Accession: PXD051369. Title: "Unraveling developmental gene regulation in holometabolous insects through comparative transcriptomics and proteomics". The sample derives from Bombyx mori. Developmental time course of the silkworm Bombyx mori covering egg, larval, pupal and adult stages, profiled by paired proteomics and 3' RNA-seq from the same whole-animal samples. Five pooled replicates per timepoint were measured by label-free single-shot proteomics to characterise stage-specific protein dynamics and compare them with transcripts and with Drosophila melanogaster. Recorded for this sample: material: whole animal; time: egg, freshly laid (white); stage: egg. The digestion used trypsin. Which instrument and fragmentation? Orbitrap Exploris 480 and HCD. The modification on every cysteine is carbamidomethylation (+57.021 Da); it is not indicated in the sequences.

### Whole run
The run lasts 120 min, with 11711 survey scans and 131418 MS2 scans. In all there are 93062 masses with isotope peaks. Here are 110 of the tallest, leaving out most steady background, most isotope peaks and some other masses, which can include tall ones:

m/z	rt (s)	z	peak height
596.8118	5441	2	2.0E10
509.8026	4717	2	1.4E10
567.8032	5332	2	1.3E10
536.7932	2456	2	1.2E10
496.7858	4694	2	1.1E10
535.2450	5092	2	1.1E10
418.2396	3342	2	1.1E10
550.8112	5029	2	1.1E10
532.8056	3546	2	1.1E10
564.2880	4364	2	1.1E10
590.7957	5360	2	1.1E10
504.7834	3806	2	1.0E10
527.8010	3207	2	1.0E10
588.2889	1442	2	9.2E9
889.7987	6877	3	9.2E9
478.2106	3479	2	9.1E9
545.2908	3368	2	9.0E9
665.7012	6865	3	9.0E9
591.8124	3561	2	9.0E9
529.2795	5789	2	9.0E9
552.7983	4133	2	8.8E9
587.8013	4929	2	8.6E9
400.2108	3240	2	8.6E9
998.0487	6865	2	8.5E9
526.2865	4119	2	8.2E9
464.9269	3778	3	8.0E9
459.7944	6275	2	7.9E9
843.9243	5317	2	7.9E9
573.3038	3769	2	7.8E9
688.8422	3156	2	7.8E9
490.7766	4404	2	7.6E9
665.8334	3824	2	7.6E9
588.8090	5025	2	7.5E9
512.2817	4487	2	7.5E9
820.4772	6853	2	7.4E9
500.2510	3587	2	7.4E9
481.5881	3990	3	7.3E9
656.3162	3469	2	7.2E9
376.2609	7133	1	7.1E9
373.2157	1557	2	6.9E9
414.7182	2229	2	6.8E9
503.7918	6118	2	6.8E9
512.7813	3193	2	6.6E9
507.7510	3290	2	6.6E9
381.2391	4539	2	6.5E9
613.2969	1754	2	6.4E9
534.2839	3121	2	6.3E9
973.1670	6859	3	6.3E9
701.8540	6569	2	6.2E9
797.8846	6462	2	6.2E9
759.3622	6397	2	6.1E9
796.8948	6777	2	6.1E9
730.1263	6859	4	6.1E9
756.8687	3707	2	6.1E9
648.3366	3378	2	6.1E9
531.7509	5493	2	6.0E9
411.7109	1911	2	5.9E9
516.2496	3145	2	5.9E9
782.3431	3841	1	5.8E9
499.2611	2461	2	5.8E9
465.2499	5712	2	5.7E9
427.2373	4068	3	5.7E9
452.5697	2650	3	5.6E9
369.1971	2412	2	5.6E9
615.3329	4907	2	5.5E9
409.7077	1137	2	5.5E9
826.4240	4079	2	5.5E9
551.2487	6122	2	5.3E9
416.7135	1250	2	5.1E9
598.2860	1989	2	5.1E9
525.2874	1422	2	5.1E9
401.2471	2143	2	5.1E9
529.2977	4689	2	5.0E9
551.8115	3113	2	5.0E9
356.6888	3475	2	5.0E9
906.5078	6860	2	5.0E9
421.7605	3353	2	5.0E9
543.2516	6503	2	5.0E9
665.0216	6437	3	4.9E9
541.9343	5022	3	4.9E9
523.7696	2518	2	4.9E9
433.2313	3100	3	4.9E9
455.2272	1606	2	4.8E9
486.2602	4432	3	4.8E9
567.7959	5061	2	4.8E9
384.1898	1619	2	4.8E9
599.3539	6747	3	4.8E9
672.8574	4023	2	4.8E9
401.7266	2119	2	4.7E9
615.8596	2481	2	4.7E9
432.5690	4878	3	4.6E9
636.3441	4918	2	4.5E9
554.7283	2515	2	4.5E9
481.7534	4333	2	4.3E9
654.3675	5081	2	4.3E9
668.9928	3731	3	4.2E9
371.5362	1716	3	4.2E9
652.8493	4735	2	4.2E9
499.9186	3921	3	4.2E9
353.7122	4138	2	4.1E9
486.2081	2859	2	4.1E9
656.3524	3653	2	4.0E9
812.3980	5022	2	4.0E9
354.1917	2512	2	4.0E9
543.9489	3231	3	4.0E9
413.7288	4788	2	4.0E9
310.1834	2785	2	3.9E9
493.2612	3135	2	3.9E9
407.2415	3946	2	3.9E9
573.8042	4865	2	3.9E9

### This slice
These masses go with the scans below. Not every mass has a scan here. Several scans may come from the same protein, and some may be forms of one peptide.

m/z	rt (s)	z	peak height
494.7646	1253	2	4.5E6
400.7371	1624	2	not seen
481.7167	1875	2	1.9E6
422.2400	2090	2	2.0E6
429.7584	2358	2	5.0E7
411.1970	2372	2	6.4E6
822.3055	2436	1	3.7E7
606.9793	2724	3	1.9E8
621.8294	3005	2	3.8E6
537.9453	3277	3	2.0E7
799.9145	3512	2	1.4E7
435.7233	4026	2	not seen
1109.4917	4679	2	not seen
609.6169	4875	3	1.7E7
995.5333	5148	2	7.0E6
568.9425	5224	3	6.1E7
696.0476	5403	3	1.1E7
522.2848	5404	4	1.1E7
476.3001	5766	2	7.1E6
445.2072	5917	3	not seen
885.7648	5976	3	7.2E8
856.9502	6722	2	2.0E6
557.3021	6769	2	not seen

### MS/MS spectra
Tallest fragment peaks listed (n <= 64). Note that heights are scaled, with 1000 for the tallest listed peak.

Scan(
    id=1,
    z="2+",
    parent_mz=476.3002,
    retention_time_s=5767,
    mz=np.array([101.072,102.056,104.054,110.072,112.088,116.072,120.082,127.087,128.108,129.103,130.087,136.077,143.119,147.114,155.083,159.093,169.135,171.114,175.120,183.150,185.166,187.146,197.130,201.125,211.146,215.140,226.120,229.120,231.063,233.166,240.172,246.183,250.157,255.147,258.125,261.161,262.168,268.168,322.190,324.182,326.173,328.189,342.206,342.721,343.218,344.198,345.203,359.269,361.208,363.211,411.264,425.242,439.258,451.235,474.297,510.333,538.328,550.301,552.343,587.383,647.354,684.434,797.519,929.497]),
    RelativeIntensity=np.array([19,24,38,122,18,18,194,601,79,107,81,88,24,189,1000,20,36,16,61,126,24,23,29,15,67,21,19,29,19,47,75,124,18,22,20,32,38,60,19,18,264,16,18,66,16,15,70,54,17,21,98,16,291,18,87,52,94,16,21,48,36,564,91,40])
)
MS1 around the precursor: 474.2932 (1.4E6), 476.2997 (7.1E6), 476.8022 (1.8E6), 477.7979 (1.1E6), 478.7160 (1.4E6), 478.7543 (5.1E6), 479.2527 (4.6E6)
Fragment ions: 147.11 = y1 +K, 246.18 = y2 +V, 359.27 = y3 +L, 474.30 = y4 +D, 587.38 = y5 +I, 684.43 = y6 +P, 342.72 = y6(2+), 797.52 = y7 +L, 155.08 = b2 +GP, 268.17 = b3 +L, 129.10 = y1-H2O, 130.09 = y1-NH3, 250.16 = b3-H2O, 127.09 = a2, 240.17 = a3, 183.15 = int. PL-CO, 201.13 = int. ID-CO, 211.15 = int. PL, 229.12 = int. ID, 326.17 = int. PID, 328.19 = int. DLV, 342.21 = int. IDL, 439.26 = int. LPID, 538.33 = int. PIDLV
Candidates, best first:
  GPLPIDLVK (0.99)
From: cyclin-dependent kinase (CDK2, H6VMF4)

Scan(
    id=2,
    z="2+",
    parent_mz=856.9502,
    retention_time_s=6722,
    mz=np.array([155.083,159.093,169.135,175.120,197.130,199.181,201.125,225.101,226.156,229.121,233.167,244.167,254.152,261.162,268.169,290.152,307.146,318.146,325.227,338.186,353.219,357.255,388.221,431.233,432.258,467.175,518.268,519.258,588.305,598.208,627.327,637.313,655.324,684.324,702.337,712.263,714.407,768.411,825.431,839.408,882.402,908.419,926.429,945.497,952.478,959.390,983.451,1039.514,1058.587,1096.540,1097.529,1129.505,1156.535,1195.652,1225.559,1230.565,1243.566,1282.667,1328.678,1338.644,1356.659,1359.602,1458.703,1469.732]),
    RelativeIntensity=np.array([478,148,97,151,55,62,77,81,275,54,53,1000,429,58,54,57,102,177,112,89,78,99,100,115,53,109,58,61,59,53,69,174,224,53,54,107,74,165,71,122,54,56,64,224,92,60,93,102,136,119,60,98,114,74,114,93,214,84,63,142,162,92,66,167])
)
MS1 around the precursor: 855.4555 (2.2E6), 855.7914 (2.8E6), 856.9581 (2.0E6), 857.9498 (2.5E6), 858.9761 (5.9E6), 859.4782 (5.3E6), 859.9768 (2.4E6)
Fragment ions: no ion series assigned
Candidates, best first: none found

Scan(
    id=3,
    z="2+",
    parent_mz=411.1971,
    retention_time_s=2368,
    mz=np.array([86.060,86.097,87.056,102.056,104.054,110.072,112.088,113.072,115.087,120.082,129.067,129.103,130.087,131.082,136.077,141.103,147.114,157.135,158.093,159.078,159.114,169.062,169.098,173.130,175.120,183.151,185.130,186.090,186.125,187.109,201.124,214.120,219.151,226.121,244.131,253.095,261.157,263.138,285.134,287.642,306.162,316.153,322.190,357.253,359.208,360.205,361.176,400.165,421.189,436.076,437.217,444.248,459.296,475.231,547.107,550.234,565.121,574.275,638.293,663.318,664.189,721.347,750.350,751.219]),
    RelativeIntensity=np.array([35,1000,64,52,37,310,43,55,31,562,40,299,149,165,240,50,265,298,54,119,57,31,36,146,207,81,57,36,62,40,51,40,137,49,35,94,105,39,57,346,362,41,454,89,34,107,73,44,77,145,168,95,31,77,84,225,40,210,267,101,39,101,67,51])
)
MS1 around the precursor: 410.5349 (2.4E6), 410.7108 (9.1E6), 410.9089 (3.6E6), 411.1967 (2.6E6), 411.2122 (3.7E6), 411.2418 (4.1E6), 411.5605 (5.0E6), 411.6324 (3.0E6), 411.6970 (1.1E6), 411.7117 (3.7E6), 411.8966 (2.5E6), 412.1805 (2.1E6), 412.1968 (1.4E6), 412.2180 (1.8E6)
Fragment ions: 175.12 = y1 +R, 306.16 = y2 +M, 421.19 = y3 +D, 550.23 = y4 +E, 663.32 = y5 +I, 750.35 = y6 +S, 159.08 = b2 +AS, 158.09 = y1-NH3, 131.08 = a2, 86.10 = imm L/I, 102.06 = imm E, 104.05 = imm M, 112.09 = imm R-NH3
Candidates, best first:
  ASIEDMR (0.98)
From: Calcium channel flower (A0A8R2G9G3)

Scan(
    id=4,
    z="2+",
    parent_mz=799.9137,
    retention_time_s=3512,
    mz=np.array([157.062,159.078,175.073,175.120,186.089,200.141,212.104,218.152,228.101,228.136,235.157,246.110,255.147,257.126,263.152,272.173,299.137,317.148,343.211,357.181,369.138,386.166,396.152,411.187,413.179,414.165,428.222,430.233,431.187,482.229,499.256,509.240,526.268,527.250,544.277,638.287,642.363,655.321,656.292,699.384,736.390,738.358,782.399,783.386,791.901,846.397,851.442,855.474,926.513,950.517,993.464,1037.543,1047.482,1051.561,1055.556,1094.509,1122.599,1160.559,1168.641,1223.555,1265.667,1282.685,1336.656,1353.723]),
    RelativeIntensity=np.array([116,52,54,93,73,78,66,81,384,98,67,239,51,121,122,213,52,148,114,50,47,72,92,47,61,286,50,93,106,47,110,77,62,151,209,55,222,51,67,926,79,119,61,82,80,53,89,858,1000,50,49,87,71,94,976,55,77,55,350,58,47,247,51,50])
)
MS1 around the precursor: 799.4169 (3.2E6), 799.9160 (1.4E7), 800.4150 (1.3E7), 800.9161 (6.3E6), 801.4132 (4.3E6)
Fragment ions: 175.12 = y1 +R, 272.17 = y2 +P, 343.21 = y3 +A, 642.36 = y6 +PTT, 699.38 = y7 +G, 855.47 = y9 +GV, 926.51 = y10 +A, 1055.56 = y11 +E, 1168.64 = y12 +L, 1282.69 = y13 +N, 1353.72 = y14 +A, 175.07 = b2 +SS, 246.11 = b3 +A, 317.15 = b4 +A, 431.19 = b5 +N, 544.28 = b6 +L, 255.15 = y2-NH3, 1037.54 = y11-H2O, 1265.67 = y13-NH3, 157.06 = b2-H2O, 228.10 = b3-H2O, 299.14 = b4-H2O, 413.18 = b5-H2O, 414.17 = b5-NH3, 526.27 = b6-H2O, 527.25 = b6-NH3, 656.29 = b7-NH3, 159.08 = int. SA, 186.09 = int. AN, 200.14 = int. NL-CO, 228.14 = int. NL, 257.13 = int. AAN, 357.18 = int. NLE
Candidates, best first:
  SSAANLEAGVGPTTAPR (0.99)
From: Calcium channel flower (A0A8R2G9G3)

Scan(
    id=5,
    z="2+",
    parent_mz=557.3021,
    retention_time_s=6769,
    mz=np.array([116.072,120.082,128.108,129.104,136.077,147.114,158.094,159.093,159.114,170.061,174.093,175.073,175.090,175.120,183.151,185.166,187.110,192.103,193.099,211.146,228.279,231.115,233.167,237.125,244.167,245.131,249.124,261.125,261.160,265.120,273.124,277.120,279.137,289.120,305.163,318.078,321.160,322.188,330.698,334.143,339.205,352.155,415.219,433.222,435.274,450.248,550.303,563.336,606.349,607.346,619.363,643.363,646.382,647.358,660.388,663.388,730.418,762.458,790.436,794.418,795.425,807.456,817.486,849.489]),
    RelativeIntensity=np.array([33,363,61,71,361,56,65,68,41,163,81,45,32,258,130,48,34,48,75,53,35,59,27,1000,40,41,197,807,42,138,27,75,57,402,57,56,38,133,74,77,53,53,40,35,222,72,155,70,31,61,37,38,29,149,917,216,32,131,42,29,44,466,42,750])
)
Fragment ions: 175.12 = y1 +R, 322.19 = y2 +F, 435.27 = y3 +L, 550.30 = y4 +D, 663.39 = y5 +L, 762.46 = y6 +V, 849.49 = y7 +S, 265.12 = b2 +TY, 352.16 = b3 +S, 158.09 = y1-NH3, 305.16 = y2-NH3, 334.14 = b3-H2O, 237.13 = a2, 159.11 = int. SV-CO, 187.11 = int. SV, 233.17 = int. LF-CO, 261.16 = int. LF, 415.22 = int. SVLD, 120.08 = imm F, 136.08 = imm Y
Candidates, best first:
  TYSVLDLFR (0.99)
From: Major facilitator superfamily (MFS) profile domain-containing protein (A0A8R2AQX8)

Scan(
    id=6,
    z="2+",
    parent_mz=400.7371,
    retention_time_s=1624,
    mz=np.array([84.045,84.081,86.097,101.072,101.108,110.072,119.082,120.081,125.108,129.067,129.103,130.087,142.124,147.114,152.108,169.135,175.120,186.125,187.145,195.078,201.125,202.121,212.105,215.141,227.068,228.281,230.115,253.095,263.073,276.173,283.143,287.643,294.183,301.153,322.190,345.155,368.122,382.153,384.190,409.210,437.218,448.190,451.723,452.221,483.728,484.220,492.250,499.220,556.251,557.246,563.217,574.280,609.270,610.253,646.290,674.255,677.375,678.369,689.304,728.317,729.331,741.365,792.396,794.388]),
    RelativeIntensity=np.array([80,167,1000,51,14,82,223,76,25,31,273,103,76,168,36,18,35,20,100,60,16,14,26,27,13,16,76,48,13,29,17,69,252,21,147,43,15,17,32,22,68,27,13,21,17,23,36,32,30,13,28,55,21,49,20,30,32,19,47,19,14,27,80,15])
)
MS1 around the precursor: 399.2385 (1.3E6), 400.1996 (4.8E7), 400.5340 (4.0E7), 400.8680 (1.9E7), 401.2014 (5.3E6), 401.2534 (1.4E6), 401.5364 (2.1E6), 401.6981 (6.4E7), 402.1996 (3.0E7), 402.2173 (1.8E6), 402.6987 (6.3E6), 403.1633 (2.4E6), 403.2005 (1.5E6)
Fragment ions: no ion series assigned
Candidates, best first: unidentified

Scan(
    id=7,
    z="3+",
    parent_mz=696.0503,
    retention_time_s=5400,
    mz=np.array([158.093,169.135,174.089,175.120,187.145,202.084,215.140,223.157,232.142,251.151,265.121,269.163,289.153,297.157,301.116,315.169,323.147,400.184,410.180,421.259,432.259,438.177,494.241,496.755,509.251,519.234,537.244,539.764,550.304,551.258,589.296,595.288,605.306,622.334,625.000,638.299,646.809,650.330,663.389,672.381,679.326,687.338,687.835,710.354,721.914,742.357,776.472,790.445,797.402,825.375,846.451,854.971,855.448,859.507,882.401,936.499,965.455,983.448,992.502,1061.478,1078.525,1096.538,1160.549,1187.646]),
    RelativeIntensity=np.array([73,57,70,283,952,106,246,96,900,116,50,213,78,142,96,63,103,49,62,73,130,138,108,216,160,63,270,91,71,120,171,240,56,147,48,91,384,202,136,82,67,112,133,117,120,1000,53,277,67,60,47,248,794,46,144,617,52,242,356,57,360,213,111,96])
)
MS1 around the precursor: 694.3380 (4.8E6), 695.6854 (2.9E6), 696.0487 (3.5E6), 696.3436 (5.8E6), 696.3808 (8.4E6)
Fragment ions: 175.12 = y1 +R, 421.26 = y3 +FV, 550.30 = y4 +E, 663.39 = y5 +L, 776.47 = y6 +I, 1187.65 = y10, 672.38 = y11(2+) +R, 721.91 = y12(2+) +V, 790.45 = y13(2+) +H, 854.97 = y14(2+) +E, 936.50 = y15(2+) +Y, 215.14 = b2 +TL, 158.09 = y1-NH3, 846.45 = y14-NH3(2+), 187.15 = a2
Candidates, best first:
  TLYEHVRPEGQILEFVR (0.90)
From: Phospholipase B-like (A0A8R2R9W6)

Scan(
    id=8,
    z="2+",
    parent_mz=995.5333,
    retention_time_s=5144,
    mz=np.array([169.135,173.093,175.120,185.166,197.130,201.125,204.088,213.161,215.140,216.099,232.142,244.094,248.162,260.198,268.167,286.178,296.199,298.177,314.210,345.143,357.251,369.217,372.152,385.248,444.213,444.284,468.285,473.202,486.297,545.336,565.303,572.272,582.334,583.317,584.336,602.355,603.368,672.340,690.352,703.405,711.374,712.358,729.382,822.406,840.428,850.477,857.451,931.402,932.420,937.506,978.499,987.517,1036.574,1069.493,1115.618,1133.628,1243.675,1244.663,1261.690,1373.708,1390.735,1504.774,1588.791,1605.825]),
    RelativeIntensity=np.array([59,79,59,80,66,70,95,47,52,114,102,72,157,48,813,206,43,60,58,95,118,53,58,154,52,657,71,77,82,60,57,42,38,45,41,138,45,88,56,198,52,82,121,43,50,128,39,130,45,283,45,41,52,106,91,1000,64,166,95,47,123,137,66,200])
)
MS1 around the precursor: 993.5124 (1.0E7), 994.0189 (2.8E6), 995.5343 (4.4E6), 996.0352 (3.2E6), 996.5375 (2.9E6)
Fragment ions: 248.16 = y2 +TK, 444.28 = y4 +PV, 545.34 = y5 +T, 602.36 = y6 +G, 703.41 = y7 +T, 850.48 = y8 +F, 937.51 = y9 +S, 1036.57 = y10 +V, 1133.63 = y11 +P, 1261.69 = y12 +Q, 1390.74 = y13 +E, 1504.77 = y14 +N, 1605.83 = y15 +T, 173.09 = b2 +AT, 286.18 = b3 +L, 385.25 = b4 +V, 486.30 = b5 +T, 729.38 = b7 +NE, 857.45 = b8 +Q, 1115.62 = y11-H2O, 1243.68 = y12-H2O, 1244.66 = y12-NH3, 1373.71 = y13-NH3, 1588.79 = y15-NH3, 268.17 = b3-H2O, 468.29 = b5-H2O, 582.33 = b6-H2O, 583.32 = b6-NH3, 711.37 = b7-H2O, 712.36 = b7-NH3, 357.25 = a4, 169.14 = int. PV-CO, 185.17 = int. LV-CO, 197.13 = int. PV, 201.13 = int. VT, 213.16 = int. LV, 215.14 = int. TL, 216.10 = int. TN, 244.09 = int. NE, 296.20 = int. TLV-H2O, 298.18 = int. TPV, 314.21 = int. TLV, 345.14 = int. TNE, 372.15 = int. NEQ, 444.21 = int. VTNE, 473.20 = int. TNEQ
Candidates, best first:
  ATLVTNEQPVSFTGTPVTK (0.99)
From: Calcium channel flower (A0A8R2G9G3)

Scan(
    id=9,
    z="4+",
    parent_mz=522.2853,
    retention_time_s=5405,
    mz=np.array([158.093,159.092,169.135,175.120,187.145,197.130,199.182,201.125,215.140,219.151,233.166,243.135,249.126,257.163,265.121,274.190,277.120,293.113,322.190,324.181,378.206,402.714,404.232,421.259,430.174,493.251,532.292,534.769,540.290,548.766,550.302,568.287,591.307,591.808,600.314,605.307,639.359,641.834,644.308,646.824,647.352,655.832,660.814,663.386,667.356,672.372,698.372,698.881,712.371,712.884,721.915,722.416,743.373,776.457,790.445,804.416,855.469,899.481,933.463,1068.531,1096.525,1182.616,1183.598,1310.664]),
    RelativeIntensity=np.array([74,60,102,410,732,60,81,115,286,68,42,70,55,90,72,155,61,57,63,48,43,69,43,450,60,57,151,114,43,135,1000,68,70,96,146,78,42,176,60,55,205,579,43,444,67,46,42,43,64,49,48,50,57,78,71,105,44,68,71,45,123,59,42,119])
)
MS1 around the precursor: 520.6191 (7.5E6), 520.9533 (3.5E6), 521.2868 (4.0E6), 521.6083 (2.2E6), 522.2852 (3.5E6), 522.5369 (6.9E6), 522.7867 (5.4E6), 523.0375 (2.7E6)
The same neutral mass as scan 7, at another charge and at about the same time. Shared peaks include scan 7's b2, y1, y3, y4, y5, y12(2+) and y13(2+).
Fragment ions: 175.12 = y1 +R, 274.19 = y2 +V, 421.26 = y3 +F, 550.30 = y4 +E, 663.39 = y5 +L, 721.92 = y12(2+), 790.45 = y13(2+) +H, 215.14 = b2 +TL, 378.21 = b3 +Y, 644.31 = b5 +EH, 743.37 = b6 +V, 899.48 = b7 +R, 591.81 = b10(2+) +PEG, 1310.66 = b11 +Q, 655.83 = b11(2+), 712.37 = b12(2+) +I, 158.09 = y1-NH3, 257.16 = y2-NH3, 404.23 = y3-NH3, 532.29 = y4-H2O, 197.13 = b2-H2O, 646.82 = b11-H2O(2+), 187.15 = a2, 243.14 = int. LE, 249.13 = int. EF-CO, 265.12 = int. YE-CO, 277.12 = int. EF, 293.11 = int. YE, 430.17 = int. YEH, 722.42 = y12(2+)+i
Candidates, best first:
  TLYEHVRPEGQILEFVR (0.99)
From: Phospholipase B-like (A0A8R2R9W6)

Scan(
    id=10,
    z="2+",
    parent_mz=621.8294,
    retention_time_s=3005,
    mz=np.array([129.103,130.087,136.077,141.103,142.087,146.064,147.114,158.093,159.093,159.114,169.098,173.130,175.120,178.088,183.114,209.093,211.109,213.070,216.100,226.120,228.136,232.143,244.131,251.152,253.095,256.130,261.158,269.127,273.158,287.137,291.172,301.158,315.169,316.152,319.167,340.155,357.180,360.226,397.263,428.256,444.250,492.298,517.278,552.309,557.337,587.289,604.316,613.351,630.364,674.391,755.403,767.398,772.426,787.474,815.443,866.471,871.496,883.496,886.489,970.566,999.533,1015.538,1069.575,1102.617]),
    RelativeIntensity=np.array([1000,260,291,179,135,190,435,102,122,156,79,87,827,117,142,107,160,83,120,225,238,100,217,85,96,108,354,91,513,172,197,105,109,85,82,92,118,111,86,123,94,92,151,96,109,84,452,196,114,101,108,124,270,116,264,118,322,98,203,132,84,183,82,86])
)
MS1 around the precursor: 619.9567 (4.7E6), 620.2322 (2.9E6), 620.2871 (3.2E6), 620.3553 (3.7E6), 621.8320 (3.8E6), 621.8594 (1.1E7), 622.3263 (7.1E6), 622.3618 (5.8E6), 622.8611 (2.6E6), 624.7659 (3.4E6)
Fragment ions: 175.12 = y1 +R, 517.28 = y5, 630.36 = y6 +L, 815.44 = y8 +GQ, 886.49 = y9 +A, 1015.54 = y10 +E, 228.14 = b2 +LN, 357.18 = b3 +E, 158.09 = y1-NH3, 287.14 = y2-NH3, 211.11 = b2-NH3, 340.16 = b3-NH3
Candidates, best first:
  LNEAGQLGVGER (0.99)
From: Polypeptide N-acetylgalactosaminyltransferase (A0A8R2ASH0)

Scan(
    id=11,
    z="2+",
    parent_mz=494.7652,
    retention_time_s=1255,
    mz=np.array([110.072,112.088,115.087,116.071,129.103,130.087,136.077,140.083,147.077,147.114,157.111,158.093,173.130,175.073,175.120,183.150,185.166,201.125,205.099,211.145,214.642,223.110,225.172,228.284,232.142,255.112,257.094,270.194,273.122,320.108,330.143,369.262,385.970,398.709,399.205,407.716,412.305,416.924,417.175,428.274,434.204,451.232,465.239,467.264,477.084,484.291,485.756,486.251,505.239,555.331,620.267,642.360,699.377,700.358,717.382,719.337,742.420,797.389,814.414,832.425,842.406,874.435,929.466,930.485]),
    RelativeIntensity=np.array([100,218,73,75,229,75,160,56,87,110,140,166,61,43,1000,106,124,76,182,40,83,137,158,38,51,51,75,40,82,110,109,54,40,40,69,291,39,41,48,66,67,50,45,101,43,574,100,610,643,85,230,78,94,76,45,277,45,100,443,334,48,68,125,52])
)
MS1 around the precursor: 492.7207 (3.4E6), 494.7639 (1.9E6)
Fragment ions: 175.12 = y1 +R, 620.27 = y5, 719.34 = y6 +V, 270.19 = b2 +IR, 369.26 = b3 +V, 699.38 = b6 +ENS, 814.41 = b7 +D, 157.11 = y1-H2O, 158.09 = y1-NH3, 273.12 = y2-NH3, 797.39 = b7-NH3, 485.76 = prec-H2O(2+), 486.25 = prec-NH3(2+), 112.09 = imm R-NH3
Candidates, best first:
  IRVENSDR (0.30)
From: Uncharacterized protein (A0A8R2QS24), if the peptide is right

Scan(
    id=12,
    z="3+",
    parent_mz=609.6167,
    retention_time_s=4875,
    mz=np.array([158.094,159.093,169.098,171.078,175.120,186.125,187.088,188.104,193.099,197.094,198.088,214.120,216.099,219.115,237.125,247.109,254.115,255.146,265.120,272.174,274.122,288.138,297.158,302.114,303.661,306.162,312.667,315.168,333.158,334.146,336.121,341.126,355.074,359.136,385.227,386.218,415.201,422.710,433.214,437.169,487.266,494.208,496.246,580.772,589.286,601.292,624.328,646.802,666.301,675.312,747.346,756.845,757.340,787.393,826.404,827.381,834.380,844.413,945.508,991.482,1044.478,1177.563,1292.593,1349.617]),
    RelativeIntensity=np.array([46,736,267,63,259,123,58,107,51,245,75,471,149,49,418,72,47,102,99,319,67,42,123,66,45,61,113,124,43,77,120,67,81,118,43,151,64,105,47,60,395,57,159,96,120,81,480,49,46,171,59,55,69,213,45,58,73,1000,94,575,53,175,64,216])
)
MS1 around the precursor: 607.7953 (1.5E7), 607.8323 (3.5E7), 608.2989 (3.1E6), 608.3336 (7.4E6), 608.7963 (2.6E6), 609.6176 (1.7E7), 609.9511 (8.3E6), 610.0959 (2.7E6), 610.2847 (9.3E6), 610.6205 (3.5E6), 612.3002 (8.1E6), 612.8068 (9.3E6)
Fragment ions: 175.12 = y1 +R, 272.17 = y2 +P, 386.22 = y3 +N, 487.27 = y4 +T, 624.33 = y5 +H, 312.67 = y5(2+), 787.39 = y6 +Y, 844.41 = y7 +G, 422.71 = y7(2+), 991.48 = y8 +F, 496.25 = y8(2+), 1177.56 = y9 +W, 589.29 = y9(2+), 1292.59 = y10 +D, 646.80 = y10(2+), 1349.62 = y11 +G, 675.31 = y11(2+), 756.85 = y12(2+) +Y, 214.12 = b2 +VN, 315.17 = b3 +T, 158.09 = y1-NH3, 255.15 = y2-NH3, 303.66 = y5-H2O(2+), 826.40 = y7-H2O, 827.38 = y7-NH3, 580.77 = y9-NH3(2+), 666.30 = y11-H2O(2+), 197.09 = b2-NH3, 297.16 = b3-H2O, 186.13 = a2, 188.10 = int. NT-CO, 198.09 = int. NT-H2O, 216.10 = int. NT, 237.13 = int. TY-CO, 247.11 = int. TY-H2O, 265.12 = int. TY, 274.12 = int. DW-CO, 302.11 = int. DW, 336.12 = int. YGD, 359.14 = int. GDW, 437.17 = int. TYGD, 159.09 = imm W, 757.34 = y12(2+)+i
Candidates, best first:
  VNTYGDWFGYHTNPR (0.99)
From: Phospholipase B-like (A0A8R2R9W6)

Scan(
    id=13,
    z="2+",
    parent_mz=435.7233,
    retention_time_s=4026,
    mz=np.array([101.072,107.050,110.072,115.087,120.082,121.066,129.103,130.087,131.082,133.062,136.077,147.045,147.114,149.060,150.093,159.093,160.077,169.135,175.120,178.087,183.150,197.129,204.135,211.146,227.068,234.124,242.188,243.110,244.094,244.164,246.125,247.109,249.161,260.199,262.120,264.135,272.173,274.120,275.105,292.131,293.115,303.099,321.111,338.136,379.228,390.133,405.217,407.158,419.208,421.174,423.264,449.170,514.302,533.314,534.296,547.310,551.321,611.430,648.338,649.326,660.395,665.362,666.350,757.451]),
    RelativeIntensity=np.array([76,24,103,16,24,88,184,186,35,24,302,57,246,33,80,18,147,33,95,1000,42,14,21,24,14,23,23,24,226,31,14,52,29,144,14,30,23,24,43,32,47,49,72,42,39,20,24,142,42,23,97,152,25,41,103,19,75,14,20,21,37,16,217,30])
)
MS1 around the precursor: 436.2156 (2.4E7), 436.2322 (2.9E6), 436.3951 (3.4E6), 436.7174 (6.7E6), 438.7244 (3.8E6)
Fragment ions: 147.11 = y1 +K, 204.14 = y2 +G, 293.12 = b2 +[Acetyl]-SY, 407.16 = b3 +N, 129.10 = y1-H2O, 130.09 = y1-NH3, 275.11 = b2-H2O, 390.13 = b3-NH3, 120.08 = imm F, 136.08 = imm Y
Candidates, best first:
  [Acetyl]-SYNLFGK (0.90)
From: Uncharacterized protein (A0A8R2QS24)

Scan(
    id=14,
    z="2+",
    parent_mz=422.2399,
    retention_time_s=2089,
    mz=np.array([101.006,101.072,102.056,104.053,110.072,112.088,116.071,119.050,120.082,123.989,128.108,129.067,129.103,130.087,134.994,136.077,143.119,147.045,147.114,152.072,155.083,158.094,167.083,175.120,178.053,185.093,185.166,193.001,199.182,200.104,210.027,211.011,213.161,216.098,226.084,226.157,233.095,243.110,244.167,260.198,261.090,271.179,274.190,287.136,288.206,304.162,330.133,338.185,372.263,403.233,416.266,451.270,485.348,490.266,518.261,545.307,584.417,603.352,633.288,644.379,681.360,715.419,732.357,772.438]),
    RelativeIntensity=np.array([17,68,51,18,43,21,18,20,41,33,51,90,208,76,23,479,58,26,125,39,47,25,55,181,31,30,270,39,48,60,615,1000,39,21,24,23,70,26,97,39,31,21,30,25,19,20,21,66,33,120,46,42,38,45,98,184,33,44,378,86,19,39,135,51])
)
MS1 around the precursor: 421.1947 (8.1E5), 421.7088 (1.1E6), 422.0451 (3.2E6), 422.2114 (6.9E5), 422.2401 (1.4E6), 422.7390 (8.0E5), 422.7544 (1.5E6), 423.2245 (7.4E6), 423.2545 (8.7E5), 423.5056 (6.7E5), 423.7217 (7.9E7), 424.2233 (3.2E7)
Fragment ions: 175.12 = y1 +R, 288.21 = y2 +L, 416.27 = y3 +Q, 545.31 = y4 +E, 644.38 = y5 +V, 715.42 = y6 +A, 772.44 = y7 +G, 129.07 = b2 +AG, 200.10 = b3 +A, 158.09 = y1-NH3, 271.18 = y2-NH3, 101.07 = a2, 102.06 = imm E, 112.09 = imm R-NH3
Candidates, best first:
  AGAVEQLR (0.90)
From: Signal recognition particle receptor alpha subunit (778512, Q0N2R5)

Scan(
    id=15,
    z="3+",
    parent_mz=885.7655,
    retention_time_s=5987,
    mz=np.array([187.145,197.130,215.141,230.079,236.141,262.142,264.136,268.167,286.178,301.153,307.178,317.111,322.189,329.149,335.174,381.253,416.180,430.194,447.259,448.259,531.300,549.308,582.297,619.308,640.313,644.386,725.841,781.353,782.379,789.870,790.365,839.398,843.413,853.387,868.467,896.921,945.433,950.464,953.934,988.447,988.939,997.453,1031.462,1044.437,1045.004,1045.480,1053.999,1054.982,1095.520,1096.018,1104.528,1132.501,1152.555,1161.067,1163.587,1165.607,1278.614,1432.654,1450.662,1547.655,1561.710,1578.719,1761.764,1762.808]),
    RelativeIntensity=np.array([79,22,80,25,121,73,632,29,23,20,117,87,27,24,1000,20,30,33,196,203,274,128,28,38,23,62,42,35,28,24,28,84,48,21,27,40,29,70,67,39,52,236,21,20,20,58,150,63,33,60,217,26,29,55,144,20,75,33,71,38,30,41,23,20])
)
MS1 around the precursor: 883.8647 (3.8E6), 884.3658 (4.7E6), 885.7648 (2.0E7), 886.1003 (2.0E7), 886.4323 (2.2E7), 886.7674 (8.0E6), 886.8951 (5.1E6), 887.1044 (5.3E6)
Fragment ions: no ion series assigned
Candidates, best first: unidentified

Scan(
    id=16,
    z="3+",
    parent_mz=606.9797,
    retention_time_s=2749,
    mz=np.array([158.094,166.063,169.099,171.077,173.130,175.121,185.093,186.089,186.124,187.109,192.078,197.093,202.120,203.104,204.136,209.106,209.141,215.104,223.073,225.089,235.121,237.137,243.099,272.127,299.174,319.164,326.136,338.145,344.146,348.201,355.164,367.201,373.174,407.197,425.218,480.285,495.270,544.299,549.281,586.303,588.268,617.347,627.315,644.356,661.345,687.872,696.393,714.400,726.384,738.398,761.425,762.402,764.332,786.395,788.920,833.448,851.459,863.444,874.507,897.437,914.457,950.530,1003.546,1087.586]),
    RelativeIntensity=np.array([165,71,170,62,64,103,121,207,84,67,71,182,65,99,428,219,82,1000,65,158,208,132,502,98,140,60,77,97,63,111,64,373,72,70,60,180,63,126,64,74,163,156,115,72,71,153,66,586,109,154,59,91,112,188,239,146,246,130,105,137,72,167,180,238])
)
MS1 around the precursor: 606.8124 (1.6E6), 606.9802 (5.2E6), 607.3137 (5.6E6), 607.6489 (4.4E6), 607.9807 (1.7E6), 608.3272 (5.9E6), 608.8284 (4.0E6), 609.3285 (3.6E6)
Fragment ions: no ion series assigned
Candidates, best first: unidentified

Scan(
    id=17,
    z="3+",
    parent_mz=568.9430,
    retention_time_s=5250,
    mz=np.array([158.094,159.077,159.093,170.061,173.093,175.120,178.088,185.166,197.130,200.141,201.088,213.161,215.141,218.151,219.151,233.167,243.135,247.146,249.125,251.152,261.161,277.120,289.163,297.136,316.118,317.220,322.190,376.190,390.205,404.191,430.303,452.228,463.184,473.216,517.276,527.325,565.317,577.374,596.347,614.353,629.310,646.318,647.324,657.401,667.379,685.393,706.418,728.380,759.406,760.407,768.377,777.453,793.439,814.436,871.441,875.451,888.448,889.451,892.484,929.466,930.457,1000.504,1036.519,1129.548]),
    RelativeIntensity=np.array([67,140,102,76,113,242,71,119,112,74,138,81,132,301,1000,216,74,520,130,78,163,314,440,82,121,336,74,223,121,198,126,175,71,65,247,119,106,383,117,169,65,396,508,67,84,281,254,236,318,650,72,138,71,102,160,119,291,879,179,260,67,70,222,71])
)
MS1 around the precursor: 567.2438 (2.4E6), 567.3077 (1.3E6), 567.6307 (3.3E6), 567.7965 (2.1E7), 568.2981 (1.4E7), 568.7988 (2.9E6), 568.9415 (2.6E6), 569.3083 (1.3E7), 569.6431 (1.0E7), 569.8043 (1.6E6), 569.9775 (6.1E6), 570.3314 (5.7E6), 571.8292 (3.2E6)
Fragment ions: no ion series assigned
Candidates, best first: not identified
Some peaks fit a peptide that may have been co-isolated: KLGLDSAEDAEFIVAK, charge 3, m/z 569.31; its peaks: 218.15 = y2, 317.22 = y3, 430.30 = y4, 577.37 = y5, 614.35 = b6, 706.42 = y6, 777.45 = y7, 814.44 = b8

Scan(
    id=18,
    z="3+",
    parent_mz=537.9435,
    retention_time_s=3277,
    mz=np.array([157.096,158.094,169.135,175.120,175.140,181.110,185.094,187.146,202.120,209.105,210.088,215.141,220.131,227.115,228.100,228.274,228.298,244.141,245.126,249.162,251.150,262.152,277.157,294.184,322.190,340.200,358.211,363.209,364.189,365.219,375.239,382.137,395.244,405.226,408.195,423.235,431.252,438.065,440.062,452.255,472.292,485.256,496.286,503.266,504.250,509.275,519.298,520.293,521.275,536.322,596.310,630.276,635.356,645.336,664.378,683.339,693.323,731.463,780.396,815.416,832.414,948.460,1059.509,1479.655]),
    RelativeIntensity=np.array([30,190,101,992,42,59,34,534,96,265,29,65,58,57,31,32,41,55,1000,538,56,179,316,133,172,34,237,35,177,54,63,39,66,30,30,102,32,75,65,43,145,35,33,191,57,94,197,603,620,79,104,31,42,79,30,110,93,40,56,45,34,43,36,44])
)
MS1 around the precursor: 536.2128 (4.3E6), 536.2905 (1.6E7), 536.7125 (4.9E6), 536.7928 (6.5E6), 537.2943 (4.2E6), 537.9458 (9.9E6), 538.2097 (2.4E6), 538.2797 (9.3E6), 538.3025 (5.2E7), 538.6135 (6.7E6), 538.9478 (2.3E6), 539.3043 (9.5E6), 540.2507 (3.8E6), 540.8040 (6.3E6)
Fragment ions: no ion series assigned
Candidates, best first: no reliable match

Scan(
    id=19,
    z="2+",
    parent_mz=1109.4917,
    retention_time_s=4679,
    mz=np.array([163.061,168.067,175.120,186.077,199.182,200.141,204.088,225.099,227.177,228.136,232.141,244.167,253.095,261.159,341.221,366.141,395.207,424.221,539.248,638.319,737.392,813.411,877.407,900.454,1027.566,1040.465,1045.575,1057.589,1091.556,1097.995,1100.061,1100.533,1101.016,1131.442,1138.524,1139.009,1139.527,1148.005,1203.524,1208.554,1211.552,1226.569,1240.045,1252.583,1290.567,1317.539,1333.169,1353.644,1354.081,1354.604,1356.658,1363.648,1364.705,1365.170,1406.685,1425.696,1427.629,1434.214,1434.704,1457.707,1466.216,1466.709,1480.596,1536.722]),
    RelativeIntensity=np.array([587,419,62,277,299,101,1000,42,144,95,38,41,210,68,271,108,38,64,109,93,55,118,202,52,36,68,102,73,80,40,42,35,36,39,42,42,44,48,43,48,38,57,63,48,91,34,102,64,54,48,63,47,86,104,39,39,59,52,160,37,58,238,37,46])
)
Fragment ions: 261.16 = y2 +NK, 424.22 = y3 +Y, 539.25 = y4 +D, 638.32 = y5 +V, 737.39 = y6 +V, 900.45 = y7 +Y, 253.10 = b2 +DH, 1131.44 = b10, 1317.54 = b11 +W, 1480.60 = b12 +Y, 225.10 = a2
Candidates, best first:
  DHNSGTYNNQWYVVDYNK with an M+1 precursor (0.90)
From: Phospholipase B-like (A0A8R2R9W6)

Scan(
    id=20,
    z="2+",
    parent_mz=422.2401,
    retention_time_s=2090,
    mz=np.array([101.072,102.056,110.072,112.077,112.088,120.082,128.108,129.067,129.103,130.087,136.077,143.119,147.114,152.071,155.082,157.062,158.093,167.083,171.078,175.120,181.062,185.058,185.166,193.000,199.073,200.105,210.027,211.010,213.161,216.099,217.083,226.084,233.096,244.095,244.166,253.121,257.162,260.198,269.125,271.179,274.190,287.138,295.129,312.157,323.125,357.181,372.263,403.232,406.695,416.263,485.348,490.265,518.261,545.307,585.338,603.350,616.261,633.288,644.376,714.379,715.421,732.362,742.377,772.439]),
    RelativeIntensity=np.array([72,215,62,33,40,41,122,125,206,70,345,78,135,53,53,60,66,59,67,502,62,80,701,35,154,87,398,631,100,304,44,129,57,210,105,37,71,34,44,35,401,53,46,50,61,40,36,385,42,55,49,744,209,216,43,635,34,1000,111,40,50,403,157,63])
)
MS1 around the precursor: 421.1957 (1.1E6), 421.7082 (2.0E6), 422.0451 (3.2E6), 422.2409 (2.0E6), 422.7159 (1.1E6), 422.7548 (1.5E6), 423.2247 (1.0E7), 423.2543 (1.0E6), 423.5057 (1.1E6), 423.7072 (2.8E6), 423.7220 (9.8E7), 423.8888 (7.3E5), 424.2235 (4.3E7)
The same precursor as scan 14 and at about the same time. The peaks in common include scan 14's b2, b3, y1, y3, y4, y5, y6 and y7.
Fragment ions: 175.12 = y1 +R, 416.26 = y3 +QL, 545.31 = y4 +E, 644.38 = y5 +V, 715.42 = y6 +A, 772.44 = y7 +G, 129.07 = b2 +AG, 200.11 = b3 +A, 158.09 = y1-NH3, 271.18 = y2-NH3, 101.07 = a2, 102.06 = imm E, 112.09 = imm R-NH3
Candidates, best first:
  AGAVEQLR (0.90)
From: Signal recognition particle receptor alpha subunit (778512, Q0N2R5)

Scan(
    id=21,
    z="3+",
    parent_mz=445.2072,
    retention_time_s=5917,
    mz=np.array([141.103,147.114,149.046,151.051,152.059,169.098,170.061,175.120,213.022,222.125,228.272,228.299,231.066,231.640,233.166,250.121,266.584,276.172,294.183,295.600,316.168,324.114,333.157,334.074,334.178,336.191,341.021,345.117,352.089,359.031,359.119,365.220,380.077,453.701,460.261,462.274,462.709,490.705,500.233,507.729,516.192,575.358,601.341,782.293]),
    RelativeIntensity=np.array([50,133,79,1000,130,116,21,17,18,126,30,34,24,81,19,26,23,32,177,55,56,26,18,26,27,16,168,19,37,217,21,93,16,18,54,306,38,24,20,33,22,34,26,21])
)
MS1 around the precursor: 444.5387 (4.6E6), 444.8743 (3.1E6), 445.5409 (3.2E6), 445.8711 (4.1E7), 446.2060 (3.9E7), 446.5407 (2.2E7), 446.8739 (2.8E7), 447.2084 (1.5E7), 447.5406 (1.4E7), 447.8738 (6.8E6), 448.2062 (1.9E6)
Fragment ions: no ion series assigned
Candidates, best first: none found

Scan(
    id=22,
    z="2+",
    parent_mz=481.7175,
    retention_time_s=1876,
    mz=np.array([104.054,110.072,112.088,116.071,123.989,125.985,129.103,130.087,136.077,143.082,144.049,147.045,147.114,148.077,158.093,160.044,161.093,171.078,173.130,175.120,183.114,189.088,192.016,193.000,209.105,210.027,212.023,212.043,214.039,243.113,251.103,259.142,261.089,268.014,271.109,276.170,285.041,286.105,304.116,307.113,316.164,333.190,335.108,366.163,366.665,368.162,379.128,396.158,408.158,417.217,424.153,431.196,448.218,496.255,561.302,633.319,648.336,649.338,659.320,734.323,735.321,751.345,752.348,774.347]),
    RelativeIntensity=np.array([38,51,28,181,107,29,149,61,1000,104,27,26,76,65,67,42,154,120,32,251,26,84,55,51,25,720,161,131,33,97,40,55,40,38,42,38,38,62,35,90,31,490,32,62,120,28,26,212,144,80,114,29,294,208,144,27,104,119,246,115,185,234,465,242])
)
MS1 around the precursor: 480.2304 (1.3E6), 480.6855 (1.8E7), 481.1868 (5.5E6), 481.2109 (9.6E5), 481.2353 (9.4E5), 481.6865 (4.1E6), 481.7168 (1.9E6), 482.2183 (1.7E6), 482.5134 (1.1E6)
Fragment ions: 175.12 = y1 +R, 276.17 = y2 +T, 496.26 = y4 +GY, 659.32 = y5 +Y, 774.35 = y6 +D, 189.09 = b2 +ST, 304.12 = b3 +D, 158.09 = y1-NH3, 259.14 = y2-NH3, 171.08 = b2-H2O, 286.11 = b3-H2O, 161.09 = a2, 112.09 = imm R-NH3, 136.08 = imm Y
Candidates, best first:
  STDYGYTR (0.95)
From: Purple acid phosphatase (A0A8R2AIB5)

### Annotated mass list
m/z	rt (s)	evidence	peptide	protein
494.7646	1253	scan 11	IRVENSDR (only a guess)	Uncharacterized protein (A0A8R2QS24), if the peptide is right
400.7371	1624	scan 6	unknown	-
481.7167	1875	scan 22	STDYGYTR	Purple acid phosphatase (A0A8R2AIB5)
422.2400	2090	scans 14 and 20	AGAVEQLR	Signal recognition particle receptor alpha subunit (Q0N2R5)
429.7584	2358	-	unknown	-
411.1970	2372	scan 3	ASIEDMR	Calcium channel flower (A0A8R2G9G3)
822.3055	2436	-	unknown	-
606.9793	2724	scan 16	unknown	-
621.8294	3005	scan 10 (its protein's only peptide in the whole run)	LNEAGQLGVGER	Polypeptide N-acetylgalactosaminyltransferase (A0A8R2ASH0) (rests on one peptide)
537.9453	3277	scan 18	unknown	-
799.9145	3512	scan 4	SSAANLEAGVGPTTAPR	Calcium channel flower (A0A8R2G9G3)
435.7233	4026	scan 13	[Acetyl]-SYNLFGK	Uncharacterized protein (A0A8R2QS24)
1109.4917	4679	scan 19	DHNSGTYNNQWYVVDYNK with an M+1 precursor	Phospholipase B-like (A0A8R2R9W6)
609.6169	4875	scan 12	VNTYGDWFGYHTNPR	Phospholipase B-like (A0A8R2R9W6)
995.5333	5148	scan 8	ATLVTNEQPVSFTGTPVTK	Calcium channel flower (A0A8R2G9G3)
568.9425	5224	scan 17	unknown	-
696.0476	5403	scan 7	TLYEHVRPEGQILEFVR	Phospholipase B-like (A0A8R2R9W6)
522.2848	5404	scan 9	TLYEHVRPEGQILEFVR	Phospholipase B-like (A0A8R2R9W6)
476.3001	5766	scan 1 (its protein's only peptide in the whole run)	GPLPIDLVK	CDK2 (rests on one peptide)
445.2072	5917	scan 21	unknown	-
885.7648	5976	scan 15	unknown	-
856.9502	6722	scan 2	unknown	-
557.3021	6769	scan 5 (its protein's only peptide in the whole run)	TYSVLDLFR	Major facilitator superfamily (MFS) profile domain-containing protein (A0A8R2AQX8) (rests on one peptide)

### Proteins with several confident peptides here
- Scans 3, 4 and 8: 3 peptides of Calcium channel flower (A0A8R2G9G3). These scans cover residues 149-191 of its 191 residues.
- Scans 7, 9, 12 and 19: 3 peptides of Phospholipase B-like (A0A8R2R9W6). These scans cover residues 294-310, 330-347 and 410-424 of its 561 residues.